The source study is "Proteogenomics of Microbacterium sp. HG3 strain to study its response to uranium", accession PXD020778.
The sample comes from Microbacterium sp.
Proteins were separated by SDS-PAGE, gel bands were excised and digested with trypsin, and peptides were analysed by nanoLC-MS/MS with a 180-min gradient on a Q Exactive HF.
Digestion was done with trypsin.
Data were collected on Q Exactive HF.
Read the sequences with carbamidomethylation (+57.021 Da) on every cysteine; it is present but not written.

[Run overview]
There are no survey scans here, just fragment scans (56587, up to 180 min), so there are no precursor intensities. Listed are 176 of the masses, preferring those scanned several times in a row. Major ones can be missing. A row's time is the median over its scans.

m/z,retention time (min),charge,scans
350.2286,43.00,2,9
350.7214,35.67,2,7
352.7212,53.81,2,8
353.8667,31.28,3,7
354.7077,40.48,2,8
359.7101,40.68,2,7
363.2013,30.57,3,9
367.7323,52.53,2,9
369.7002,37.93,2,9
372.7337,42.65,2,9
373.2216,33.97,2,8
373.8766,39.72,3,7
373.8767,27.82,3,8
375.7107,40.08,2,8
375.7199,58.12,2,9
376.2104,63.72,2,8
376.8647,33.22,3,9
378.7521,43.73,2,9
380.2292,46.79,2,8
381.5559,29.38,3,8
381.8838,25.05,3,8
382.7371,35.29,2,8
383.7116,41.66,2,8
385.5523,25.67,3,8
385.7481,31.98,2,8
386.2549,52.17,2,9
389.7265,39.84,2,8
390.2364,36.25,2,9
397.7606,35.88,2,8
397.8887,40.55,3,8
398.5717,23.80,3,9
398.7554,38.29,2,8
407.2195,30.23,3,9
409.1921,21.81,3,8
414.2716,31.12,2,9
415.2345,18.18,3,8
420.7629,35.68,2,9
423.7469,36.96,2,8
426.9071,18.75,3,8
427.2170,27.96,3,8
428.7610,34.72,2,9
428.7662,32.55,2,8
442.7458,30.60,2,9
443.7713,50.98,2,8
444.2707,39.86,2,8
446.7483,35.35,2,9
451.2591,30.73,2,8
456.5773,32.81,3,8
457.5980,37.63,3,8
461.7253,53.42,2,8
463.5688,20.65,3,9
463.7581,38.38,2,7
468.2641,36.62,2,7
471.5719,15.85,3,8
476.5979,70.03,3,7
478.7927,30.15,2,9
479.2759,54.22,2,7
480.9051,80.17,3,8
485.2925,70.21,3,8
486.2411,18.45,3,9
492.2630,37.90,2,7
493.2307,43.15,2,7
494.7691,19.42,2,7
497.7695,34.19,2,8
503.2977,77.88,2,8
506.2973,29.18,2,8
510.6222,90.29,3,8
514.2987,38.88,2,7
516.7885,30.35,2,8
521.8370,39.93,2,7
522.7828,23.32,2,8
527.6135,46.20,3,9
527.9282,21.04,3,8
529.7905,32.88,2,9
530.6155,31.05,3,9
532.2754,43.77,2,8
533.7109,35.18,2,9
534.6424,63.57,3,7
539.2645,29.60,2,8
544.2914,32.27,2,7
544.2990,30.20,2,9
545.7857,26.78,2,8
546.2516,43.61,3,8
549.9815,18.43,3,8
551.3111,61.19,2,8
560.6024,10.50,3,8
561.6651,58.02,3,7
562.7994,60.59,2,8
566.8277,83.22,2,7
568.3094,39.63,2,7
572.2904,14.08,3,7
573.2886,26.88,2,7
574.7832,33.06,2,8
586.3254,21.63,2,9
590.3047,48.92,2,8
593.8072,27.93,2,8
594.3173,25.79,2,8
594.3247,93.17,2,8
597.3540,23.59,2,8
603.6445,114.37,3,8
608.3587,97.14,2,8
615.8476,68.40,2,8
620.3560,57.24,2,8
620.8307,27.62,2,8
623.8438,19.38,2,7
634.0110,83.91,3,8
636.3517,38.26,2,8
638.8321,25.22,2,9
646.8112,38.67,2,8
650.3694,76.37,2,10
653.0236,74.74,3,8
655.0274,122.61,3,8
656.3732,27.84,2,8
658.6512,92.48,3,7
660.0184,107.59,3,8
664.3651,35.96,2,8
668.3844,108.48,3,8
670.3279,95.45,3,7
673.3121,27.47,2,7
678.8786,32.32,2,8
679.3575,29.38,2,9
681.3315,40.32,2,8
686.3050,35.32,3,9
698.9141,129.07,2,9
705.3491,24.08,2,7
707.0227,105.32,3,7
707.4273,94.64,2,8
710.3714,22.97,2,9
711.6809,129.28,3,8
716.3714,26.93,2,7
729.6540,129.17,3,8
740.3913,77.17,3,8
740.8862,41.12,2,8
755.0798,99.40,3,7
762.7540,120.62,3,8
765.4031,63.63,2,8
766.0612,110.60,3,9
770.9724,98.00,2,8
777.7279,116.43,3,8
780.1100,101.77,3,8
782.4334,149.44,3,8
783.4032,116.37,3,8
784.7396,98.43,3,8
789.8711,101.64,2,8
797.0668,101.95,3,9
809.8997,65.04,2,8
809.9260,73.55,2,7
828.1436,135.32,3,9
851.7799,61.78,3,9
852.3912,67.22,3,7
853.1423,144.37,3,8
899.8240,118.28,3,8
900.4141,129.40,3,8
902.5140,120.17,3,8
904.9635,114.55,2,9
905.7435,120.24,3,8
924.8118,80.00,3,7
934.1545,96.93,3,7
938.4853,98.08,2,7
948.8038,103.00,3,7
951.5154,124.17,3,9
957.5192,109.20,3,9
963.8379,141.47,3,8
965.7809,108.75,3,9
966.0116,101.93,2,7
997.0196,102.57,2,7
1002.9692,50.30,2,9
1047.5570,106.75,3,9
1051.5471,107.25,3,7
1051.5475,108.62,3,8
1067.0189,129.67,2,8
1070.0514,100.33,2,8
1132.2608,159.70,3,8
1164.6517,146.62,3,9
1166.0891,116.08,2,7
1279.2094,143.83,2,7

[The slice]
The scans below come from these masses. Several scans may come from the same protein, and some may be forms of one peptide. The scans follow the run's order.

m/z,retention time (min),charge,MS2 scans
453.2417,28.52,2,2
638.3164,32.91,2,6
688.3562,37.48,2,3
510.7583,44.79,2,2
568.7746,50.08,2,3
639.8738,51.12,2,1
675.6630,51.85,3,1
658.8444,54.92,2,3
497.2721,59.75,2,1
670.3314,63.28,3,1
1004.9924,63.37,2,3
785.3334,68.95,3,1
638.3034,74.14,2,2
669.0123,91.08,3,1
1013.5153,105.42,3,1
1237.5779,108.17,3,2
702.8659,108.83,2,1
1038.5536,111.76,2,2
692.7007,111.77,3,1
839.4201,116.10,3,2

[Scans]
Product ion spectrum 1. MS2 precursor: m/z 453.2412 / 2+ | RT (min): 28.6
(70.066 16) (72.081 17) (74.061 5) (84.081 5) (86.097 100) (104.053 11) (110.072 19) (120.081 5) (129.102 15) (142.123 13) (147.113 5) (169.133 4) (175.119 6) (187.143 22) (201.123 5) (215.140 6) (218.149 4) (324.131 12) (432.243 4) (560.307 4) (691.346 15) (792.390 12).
Interpreted peaks:
ion	m/z
imm. L/I	86.097
a2	187.143
imm. V	72.081
y6	691.346
y1-H2O	129.102
y7	792.390
imm. M	104.053
b2	215.140
y1	147.113
imm. K-NH3	84.081
y2-NH3	201.123
imm. T	74.061
y2	218.149
y5	560.307
y4	432.243
Match: LTMQDVAK 99%

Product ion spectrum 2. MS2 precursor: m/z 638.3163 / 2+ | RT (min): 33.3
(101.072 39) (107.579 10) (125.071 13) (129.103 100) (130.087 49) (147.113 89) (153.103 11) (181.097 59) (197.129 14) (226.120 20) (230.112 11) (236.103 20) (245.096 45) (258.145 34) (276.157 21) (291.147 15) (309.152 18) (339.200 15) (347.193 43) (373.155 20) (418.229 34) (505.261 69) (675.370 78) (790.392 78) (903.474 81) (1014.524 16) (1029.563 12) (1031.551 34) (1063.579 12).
Interpreted peaks:
ion	m/z
y1-H2O	129.103
y1	147.113
y9	903.474
y7	675.370
y8	790.392
y5	505.261
b2-CH4SO	181.097
y1-NH3	130.087
b2	245.096
y3	347.193
imm. Q	101.072
y2-H2O	258.145
y10	1031.551
y4	418.229
y2	276.157
int PQ	226.120
b3	373.155
y10-NH3	1014.524
int SAA	230.112
Match: M(+15.99)PQLDGISAAEK 99%

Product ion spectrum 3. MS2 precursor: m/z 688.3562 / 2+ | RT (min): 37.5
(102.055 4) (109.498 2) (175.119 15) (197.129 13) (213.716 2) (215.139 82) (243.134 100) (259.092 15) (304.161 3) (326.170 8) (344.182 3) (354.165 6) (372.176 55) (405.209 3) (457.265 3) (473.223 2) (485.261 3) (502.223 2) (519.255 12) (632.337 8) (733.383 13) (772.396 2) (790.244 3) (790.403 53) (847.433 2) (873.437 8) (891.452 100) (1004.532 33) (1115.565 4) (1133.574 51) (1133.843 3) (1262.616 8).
Interpreted peaks:
ion	m/z
b2	243.134
y8	891.452
a2	215.139
b3	372.176
y7	790.403
y10	1133.574
y9	1004.532
y1	175.119
int EE	259.092
y6	733.383
y4	519.255
y5	632.337
y11	1262.616
y8-H2O	873.437
b3-H2O	354.165
y10-H2O	1115.565
imm. E	102.055
a3	344.182
y3	405.209
a4	457.265
y2	304.161
b4	485.261
y7-H2O	772.396
int EEIT	473.223
y4-NH3	502.223
Match: IEEITGTINTER 99%

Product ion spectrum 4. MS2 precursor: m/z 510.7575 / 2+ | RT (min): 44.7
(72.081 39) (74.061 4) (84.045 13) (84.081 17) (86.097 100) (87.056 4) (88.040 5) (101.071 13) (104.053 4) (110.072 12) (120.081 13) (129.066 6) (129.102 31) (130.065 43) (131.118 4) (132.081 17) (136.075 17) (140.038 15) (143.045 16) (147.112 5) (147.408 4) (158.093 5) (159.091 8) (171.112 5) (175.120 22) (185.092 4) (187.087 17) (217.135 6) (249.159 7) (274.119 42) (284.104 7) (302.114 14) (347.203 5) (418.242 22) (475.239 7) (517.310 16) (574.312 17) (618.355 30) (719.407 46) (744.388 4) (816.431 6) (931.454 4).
Interpreted peaks:
ion	m/z
y7	719.407
a2	274.119
imm. V	72.081
y6	618.355
y1	175.120
y4	418.242
y5	517.310
b2	302.114
imm. W	159.091
b2-H2O	284.104
y3	347.203
y1-NH3	158.093
a1	88.040
imm. T	74.061
Match: DWTTVAATR 99%

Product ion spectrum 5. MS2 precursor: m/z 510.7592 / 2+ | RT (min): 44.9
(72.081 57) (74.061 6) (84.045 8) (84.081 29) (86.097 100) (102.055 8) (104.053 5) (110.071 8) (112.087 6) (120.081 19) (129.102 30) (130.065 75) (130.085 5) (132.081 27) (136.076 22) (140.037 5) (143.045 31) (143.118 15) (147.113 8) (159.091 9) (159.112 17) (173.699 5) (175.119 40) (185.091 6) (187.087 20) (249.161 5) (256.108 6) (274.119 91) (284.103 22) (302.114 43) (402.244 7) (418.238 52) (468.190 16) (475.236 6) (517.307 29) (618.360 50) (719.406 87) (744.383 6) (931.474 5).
The same precursor as scan 4 and at about the same time. The peaks in common include scan 4's b2, y1, y4, y5, y6 and y7.
Interpreted peaks:
ion	m/z
a2	274.119
y7	719.406
imm. V	72.081
y4	418.238
y6	618.360
b2	302.114
y1	175.119
y5	517.307
b2-H2O	284.103
imm. W	159.091
imm. R-NH3	112.087
imm. T	74.061
Match: DWTTVAATR 99%

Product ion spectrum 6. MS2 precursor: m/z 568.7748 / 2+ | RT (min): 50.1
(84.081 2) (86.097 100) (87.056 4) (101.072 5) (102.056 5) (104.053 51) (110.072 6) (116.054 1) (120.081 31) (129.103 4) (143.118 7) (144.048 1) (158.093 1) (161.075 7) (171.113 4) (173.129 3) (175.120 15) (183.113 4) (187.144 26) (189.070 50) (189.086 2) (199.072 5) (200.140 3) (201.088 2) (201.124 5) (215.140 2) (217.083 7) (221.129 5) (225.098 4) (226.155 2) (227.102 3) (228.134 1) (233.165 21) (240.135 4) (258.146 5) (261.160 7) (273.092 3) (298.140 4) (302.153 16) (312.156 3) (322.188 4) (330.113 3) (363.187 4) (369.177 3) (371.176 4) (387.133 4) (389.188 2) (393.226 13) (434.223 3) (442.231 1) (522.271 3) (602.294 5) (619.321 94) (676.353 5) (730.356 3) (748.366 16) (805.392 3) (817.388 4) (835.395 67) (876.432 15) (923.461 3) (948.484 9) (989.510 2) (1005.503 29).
Interpreted peaks:
ion	m/z
imm. L/I	86.097
y5	619.321
y7	835.395
imm. M	104.053
b2	189.070
imm. F	120.081
y9	1005.503
y6	748.366
b3	302.153
y1	175.120
y3	393.226
y8	948.484
int GL-CO	143.118
a2	161.075
int SE	217.083
int GLS	258.146
int LS	201.124
imm. E	102.056
int SE-H2O	199.072
y5-NH3	602.294
int GLS-H2O	240.135
y2	322.188
int PEA	298.140
b4-H2O	371.176
int LS-H2O	183.113
y7-H2O	817.388
int GL	171.113
int EP	227.102
y4	522.271
y6-H2O	730.356
int LS-CO	173.129
int SE-CO	189.086
b4	389.188
int EA	201.088
y1-NH3	158.093
Match: MGLSEPEAFR 99%
Probable co-eluting peptide: FLAELEASEK/2 at m/z 568.80, with b2 261.160, y3 363.187, y4 434.223, y6 676.353, y7 805.392, y8 876.432

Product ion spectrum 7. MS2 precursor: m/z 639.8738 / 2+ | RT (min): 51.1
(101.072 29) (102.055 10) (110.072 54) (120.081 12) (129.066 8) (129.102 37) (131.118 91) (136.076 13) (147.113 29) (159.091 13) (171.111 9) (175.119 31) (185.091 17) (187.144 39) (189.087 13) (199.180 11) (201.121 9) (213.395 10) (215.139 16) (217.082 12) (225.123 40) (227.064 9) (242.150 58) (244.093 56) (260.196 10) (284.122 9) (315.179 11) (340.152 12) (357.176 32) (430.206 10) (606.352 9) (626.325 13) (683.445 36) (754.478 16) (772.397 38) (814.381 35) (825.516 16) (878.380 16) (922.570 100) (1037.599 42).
Interpreted peaks:
ion	m/z
y10	922.570
b2	242.150
y11	1037.599
b2-NH3	225.123
y1-H2O	129.102
y7	683.445
b3	357.176
y1	147.113
imm. Q	101.072
y9	825.516
y8	754.478
b3-NH3	340.152
int DPA	284.122
Match: LQDPAAGPLVAVK 99%

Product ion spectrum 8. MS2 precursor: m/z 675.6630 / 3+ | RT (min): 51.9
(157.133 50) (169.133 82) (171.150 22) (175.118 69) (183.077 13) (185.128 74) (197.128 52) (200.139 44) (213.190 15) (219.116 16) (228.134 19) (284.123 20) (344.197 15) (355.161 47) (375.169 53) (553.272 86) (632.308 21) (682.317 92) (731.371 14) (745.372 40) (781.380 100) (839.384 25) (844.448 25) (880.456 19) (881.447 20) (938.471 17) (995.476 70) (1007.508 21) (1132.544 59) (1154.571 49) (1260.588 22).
Interpreted peaks:
ion	m/z
y7	781.380
y6	682.317
y5	553.272
y1	175.118
b3	375.169
a2	200.139
b6	632.308
y8	880.456
b2	228.134
b7	731.371
Match: NLM(+15.99)VSAVNDGQVVEGGYTR 99%
Probable co-eluting peptide: IAQPADAVQHGVGYLSEDR/3 at m/z 676.00, with b2 185.128, y7 839.384, y9 995.476, y10 1132.544, y11 1260.588

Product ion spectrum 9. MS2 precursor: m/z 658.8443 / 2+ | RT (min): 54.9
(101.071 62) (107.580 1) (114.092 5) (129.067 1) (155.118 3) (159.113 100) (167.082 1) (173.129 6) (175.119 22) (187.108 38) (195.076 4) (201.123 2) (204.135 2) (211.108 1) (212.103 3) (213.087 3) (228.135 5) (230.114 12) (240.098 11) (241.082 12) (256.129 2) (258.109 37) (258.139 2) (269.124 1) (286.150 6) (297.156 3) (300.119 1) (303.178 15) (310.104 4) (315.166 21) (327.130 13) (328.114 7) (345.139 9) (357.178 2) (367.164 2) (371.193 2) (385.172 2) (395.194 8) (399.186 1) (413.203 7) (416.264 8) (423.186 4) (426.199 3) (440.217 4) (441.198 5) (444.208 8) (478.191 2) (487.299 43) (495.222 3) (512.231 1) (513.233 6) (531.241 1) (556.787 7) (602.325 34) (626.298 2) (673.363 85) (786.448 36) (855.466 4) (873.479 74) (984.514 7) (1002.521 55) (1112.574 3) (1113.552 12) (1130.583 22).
Interpreted peaks:
ion	m/z
a2	159.113
y6	673.363
y8	873.479
imm. Q	101.071
y9	1002.521
y4	487.299
b2	187.108
int QE	258.109
y7	786.448
y5	602.325
y1	175.119
y10	1130.583
b3	315.166
y2	303.178
int QES-H2O	327.130
y10-NH3	1113.552
int QE-CO	230.114
int QE-H2O	240.098
int QES	345.139
y3	416.264
b4	444.208
y9-H2O	984.514
y10-H2O++	556.787
y2-NH3	286.150
b5-H2O	513.233
int SI-CO	173.129
int VQ	228.135
y8-H2O	855.466
b3-H2O	297.156
y10-H2O	1112.574
b4-H2O	426.199
int SI	201.123
int VQE	357.178
int IADA	371.193
b5	531.241
Match: SVQESIADAIQR 99%

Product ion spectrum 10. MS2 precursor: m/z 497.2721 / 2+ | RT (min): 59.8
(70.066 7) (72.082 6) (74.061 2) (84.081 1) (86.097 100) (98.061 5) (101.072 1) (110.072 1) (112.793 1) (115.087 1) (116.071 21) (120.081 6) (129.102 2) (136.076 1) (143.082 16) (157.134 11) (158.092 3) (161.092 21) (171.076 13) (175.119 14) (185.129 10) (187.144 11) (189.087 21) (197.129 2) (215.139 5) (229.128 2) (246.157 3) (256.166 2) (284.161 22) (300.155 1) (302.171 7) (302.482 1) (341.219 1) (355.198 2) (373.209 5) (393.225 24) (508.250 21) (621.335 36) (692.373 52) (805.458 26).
Interpreted peaks:
ion	m/z
imm. L/I	86.097
y6	692.373
y5	621.335
y7	805.458
y3	393.225
b3-H2O	284.161
b2	189.087
y4	508.250
a2	161.092
y1	175.119
b2-H2O	171.076
int TL-CO	187.144
int LA-CO	157.134
int LA	185.129
b3	302.171
imm. F	120.081
b4	373.209
int TL	215.139
y1-NH3	158.092
y2	246.157
y2-NH3	229.128
imm. T	74.061
b4-H2O	355.198
int TL-H2O	197.129
int ALD	300.155
Match: STLALDFAR 99%

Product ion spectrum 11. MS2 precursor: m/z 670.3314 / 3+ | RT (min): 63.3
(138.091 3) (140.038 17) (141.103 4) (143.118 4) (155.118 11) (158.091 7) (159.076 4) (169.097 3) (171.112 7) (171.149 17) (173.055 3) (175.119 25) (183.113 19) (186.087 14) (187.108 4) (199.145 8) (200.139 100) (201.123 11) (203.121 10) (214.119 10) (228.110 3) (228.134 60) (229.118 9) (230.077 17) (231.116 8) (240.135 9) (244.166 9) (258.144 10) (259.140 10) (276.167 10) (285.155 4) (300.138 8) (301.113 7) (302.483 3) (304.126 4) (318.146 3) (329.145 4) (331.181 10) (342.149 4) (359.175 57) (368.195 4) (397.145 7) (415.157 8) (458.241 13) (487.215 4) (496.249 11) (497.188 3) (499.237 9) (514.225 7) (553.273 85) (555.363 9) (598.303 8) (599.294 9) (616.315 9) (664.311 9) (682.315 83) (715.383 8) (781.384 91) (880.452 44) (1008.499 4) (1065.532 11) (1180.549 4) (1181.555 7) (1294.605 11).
Against scan 8, the neutral mass is about 15.99 Da lighter. Recurring here: that scan's b2, y1, y5, y6, y7 and y8. Shifted by that mass: that scan's b3 to 359.175, b6 to 616.315, b7 to 715.383.
Interpreted peaks:
ion	m/z
a2	200.139
y7	781.384
y5	553.273
y6	682.315
b2	228.134
b3	359.175
y8	880.452
y1	175.119
int ND	230.077
int VV-CO	171.149
int GQ	186.087
b4	458.241
y12	1294.605
y10	1065.532
int VE-CO	201.123
y4	496.249
y2	276.167
int VN	214.119
a3	331.181
int VSA	258.144
y2-NH3	259.140
int MV-CO	203.121
int VE	229.118
y6-H2O	664.311
int VSA-H2O	240.135
b6	616.315
int NDGQ	415.157
b7	715.383
int MVS-H2O	300.138
int MV	231.116
b6-H2O	598.303
int VV	199.145
int AV	171.112
int DGQ	301.113
y1-NH3	158.091
int AV-CO	143.118
int SA	159.076
y11	1180.549
b3-NH3	342.149
int VND	329.145
int VS	187.108
int AVN	285.155
int VS-H2O	169.097
int MVS	318.146
int DG	173.055
Match: NLMVSAVNDGQVVEGGYTR 99%

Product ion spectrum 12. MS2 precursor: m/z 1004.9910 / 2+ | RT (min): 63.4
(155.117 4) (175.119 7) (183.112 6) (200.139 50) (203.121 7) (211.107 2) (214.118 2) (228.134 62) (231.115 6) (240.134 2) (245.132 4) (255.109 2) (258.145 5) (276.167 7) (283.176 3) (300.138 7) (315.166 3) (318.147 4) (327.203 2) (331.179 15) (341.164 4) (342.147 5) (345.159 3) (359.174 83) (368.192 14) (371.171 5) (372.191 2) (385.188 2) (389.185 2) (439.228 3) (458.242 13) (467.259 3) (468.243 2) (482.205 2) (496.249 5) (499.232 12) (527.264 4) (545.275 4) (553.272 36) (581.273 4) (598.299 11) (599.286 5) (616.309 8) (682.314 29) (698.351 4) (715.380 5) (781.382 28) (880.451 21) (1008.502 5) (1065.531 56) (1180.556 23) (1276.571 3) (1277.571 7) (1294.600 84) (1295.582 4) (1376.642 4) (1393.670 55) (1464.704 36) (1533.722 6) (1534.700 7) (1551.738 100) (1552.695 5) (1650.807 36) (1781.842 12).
The same neutral mass as scan 11, at another charge and at about the same time. Shared peaks include scan 11's y4, y5, y6, y7, y8, y10, y11 and y12.
Interpreted peaks:
ion	m/z
y15	1551.738
y12	1294.600
b3	359.174
b2	228.134
y10	1065.531
y13	1393.670
a2	200.139
y16	1650.807
y5	553.272
y14	1464.704
y6	682.314
y7	781.382
y11	1180.556
y8	880.451
a3	331.179
b4	458.242
y17	1781.842
b6-H2O	598.299
b6	616.309
int MV-CO	203.121
int MVS-H2O	300.138
y2	276.167
y1	175.119
y12-NH3	1277.571
y15-NH3	1534.700
int MV	231.115
y15-H2O	1533.722
y4	496.249
b6-NH3	599.286
y9	1008.502
b7	715.380
b3-NH3	342.147
int VSA	258.145
b5	545.275
int LM	245.132
b7-NH3	698.351
int MVS	318.147
b3-H2O	341.164
b5-H2O	527.264
y13-NH3	1376.642
y3	439.228
int MVSA	389.185
int VSA-H2O	240.134
b2-NH3	211.107
int VN	214.118
int QVV	327.203
Match: NLMVSAVNDGQVVEGGYTR 99%

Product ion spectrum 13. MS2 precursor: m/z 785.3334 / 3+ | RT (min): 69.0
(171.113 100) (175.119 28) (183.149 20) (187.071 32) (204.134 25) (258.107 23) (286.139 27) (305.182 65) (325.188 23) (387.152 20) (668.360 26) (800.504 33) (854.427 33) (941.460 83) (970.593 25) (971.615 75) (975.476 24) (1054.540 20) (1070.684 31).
Interpreted peaks: no ion series assigned
Match: unknown

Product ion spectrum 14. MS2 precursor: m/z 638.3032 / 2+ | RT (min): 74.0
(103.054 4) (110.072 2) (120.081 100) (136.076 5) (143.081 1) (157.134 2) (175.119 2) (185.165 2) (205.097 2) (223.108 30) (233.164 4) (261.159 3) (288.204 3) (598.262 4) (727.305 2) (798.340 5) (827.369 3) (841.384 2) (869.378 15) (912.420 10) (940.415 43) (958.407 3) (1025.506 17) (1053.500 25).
Interpreted peaks:
ion	m/z
imm. F	120.081
b8	940.415
y2	223.108
b9	1053.500
a9	1025.506
b7	869.378
a8	912.420
b6	798.340
imm. Y	136.076
int LF-CO	233.164
b4	598.262
int LF	261.159
a7	841.384
b5	727.305
y2-H2O	205.097
int AA	143.081
Match: YRYDEAAALFG 99%

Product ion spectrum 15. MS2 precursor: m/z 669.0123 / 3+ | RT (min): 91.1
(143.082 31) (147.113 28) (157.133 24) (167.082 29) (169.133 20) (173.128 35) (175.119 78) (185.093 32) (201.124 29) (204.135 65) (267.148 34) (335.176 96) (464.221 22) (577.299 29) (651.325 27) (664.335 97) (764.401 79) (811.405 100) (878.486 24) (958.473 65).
Interpreted peaks:
ion	m/z
y7	811.405
y6	664.335
y3	335.176
b8	764.401
y8	958.473
y2	204.135
int SI-CO	173.128
int PS	185.093
b2	143.082
y5	577.299
int PS-H2O	167.082
int SI	201.124
y1	147.113
b7	651.325
y4	464.221
Match: AASIGHNLPSVFFSLEMGK 99%

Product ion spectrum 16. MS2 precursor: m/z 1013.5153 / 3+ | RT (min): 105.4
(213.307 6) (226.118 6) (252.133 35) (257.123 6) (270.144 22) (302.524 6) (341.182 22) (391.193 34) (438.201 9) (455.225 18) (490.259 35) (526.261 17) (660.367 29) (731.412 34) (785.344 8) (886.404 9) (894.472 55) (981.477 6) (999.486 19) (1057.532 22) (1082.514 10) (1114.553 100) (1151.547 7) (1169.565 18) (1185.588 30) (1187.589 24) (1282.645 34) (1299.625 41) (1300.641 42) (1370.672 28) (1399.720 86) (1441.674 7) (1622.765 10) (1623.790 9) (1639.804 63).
Interpreted peaks:
ion	m/z
y10	1114.553
b14	1399.720
y16	1639.804
y8	894.472
b13	1300.641
y12	1299.625
int PTA-H2O	252.133
y4	490.259
b13-H2O	1282.645
y3	391.193
y7	731.412
y11	1185.588
y6	660.367
y13	1370.672
y9	1057.532
int PTAA	341.182
int PTA	270.144
b10	999.486
int PTAAN	455.225
b12-H2O	1169.565
int PTAANA	526.261
b11-H2O	1082.514
y16-NH3	1622.765
b9	886.404
b8	785.344
b4	257.123
b10-H2O	981.477
Match: AGGADYLHTLTSIVPTAANAGYYAGIVSER 99%

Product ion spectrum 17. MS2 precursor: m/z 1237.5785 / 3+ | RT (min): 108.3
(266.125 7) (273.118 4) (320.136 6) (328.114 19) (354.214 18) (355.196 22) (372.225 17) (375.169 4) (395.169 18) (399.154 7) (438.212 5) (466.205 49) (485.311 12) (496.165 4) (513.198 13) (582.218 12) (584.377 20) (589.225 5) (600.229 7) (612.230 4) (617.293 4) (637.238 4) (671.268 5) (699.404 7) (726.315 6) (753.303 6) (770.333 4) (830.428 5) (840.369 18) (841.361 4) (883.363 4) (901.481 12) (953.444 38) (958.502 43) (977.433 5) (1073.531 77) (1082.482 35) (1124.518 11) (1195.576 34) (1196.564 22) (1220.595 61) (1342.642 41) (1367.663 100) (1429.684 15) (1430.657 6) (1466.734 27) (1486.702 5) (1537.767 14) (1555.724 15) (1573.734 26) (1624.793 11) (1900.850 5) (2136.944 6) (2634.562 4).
Interpreted peaks: no ion series assigned
Match: no peptide assigned

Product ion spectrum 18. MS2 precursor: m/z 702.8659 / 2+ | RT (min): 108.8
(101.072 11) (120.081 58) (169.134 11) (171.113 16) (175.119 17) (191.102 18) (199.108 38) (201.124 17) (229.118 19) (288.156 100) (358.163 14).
Interpreted peaks:
ion	m/z
y3	288.156
imm. F	120.081
int PT	199.108
b2	229.118
y2	191.102
a2	201.124
int PT-CO	171.113
b3	358.163
Match: VEELIDFVTAPTA 90%

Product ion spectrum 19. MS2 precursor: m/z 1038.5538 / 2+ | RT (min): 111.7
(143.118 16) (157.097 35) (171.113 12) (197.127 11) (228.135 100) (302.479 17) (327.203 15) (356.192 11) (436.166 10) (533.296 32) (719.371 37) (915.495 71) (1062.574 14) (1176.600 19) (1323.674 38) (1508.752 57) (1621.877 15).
Interpreted peaks:
ion	m/z
b3	228.135
y8	915.495
y13	1508.752
y11	1323.674
y6	719.371
b2	157.097
y5	533.296
y10	1176.600
int VA-CO	143.118
b4	327.203
y9	1062.574
int VA	171.113
int QIN	356.192
int PV	197.127
Match: GVAVQINAFNFPVWGSLEK 99%

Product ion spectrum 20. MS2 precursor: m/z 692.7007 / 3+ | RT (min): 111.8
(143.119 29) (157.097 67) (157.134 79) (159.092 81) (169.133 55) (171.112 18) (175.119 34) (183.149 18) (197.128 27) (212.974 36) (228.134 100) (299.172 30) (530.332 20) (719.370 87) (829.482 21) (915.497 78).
Same neutral mass as scan 19, in a different charge state and at about the same time. Shared peaks include scan 19's b2, b3, y6 and y8.
Interpreted peaks:
ion	m/z
b3	228.134
y6	719.370
imm. W	159.092
y8	915.497
b2	157.097
int PV-CO	169.133
int AVQ	299.172
int VA-CO	143.119
int PV	197.128
int VA	171.112
Match: GVAVQINAFNFPVWGSLEK 60%

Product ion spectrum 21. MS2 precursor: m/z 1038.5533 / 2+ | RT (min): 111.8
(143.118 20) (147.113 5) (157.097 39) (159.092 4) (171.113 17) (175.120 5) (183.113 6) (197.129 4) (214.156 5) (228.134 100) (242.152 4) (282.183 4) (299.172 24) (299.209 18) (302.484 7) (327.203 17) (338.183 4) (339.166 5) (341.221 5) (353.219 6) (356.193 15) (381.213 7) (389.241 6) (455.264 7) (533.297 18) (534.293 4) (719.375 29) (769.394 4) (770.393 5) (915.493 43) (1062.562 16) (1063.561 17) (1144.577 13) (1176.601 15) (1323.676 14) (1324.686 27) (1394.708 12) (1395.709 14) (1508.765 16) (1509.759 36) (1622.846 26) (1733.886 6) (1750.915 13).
Same precursor as scan 19 and at about the same time. Recurring here: that scan's b4, y5, y6, y8, y9, y10, y11 and y13.
Interpreted peaks:
ion	m/z
b3	228.134
y8	915.493
b2	157.097
y6	719.375
int AVQ	299.172
int VA-CO	143.118
a4	299.209
y5	533.297
int VA	171.113
y9 iso1	1063.561
b4	327.203
y13	1508.765
y9	1062.562
int QIN	356.193
y10	1176.601
y12 iso1	1395.709
y11	1323.676
b11-NH3	1144.577
y12	1394.708
b5	455.264
y3	389.241
int QI-CO	214.156
y1	147.113
int VQI	341.221
int PV	197.129
int QI	242.152
imm. W	159.092
Match: GVAVQINAFNFPVWGSLEK 99%

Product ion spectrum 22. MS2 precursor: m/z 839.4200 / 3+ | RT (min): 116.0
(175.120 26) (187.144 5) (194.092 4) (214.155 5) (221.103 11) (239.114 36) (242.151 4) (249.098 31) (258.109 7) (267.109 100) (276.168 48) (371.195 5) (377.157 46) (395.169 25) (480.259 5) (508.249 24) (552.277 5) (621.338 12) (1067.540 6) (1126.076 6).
Interpreted peaks:
ion	m/z
b2	267.109
y2	276.168
b3-H2O	377.157
a2	239.114
b2-H2O	249.098
y1	175.120
b3	395.169
b4	508.249
b5	621.338
int EQ	258.109
y8	1067.540
a4	480.259
y4	552.277
int EQI	371.195
int QI-CO	214.155
int QI	242.151
Match: HEQIITLEAEVADMVERFETR 90%

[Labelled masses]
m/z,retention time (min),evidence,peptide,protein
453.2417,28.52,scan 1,LTMQDVAK,Response regulator (A0ACD4BCA7)
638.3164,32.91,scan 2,M(+15.99)PQLDGISAAEK,Response regulator (A0ACD4BCA7)
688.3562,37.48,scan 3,IEEITGTINTER,-
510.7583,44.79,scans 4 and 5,DWTTVAATR,Replicative DNA helicase (A0A4Y4B393)
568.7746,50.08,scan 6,MGLSEPEAFR,Response regulator (A0ACD4BCA7)
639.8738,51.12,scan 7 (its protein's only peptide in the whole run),LQDPAAGPLVAVK,FAD-binding dehydrogenase (A0ACD4B1E7) (rests on one peptide)
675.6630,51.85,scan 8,NLM(+15.99)VSAVNDGQVVEGGYTR,-
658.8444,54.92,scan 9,SVQESIADAIQR,-
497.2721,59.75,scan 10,STLALDFAR,Replicative DNA helicase (A0A4Y4B393)
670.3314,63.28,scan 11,NLMVSAVNDGQVVEGGYTR,-
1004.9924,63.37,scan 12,NLMVSAVNDGQVVEGGYTR,-
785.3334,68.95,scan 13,unassigned,-
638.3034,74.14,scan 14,YRYDEAAALFG,6-phosphofructokinase (A0ACD4B289)
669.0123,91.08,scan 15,AASIGHNLPSVFFSLEMGK,a variant or close relative of Replicative DNA helicase (A0A4Y4B393)
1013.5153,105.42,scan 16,AGGADYLHTLTSIVPTAANAGYYAGIVSER,Replicative DNA helicase (A0A4Y4B393)
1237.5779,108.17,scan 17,unassigned,-
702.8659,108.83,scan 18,VEELIDFVTAPTA,-
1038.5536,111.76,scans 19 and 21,GVAVQINAFNFPVWGSLEK,-
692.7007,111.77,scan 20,GVAVQINAFNFPVWGSLEK (uncertain),-
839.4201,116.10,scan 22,HEQIITLEAEVADMVERFETR,Response regulator (A0ACD4BCA7)

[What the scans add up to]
- Scans 1, 2, 6 and 22: 4 peptides of Response regulator (NMQ05_09030, A0ACD4BCA7, Microbacterium maritypicum). These scans cover residues 71-82, 135-155, 169-178 and 189-196 of its 206 residues.
- Scans 4, 5, 10, 15 and 16: 4 peptides of Replicative DNA helicase (MLI01_02240, A0A4Y4B393, Microbacterium maritypicum) or of its close relatives.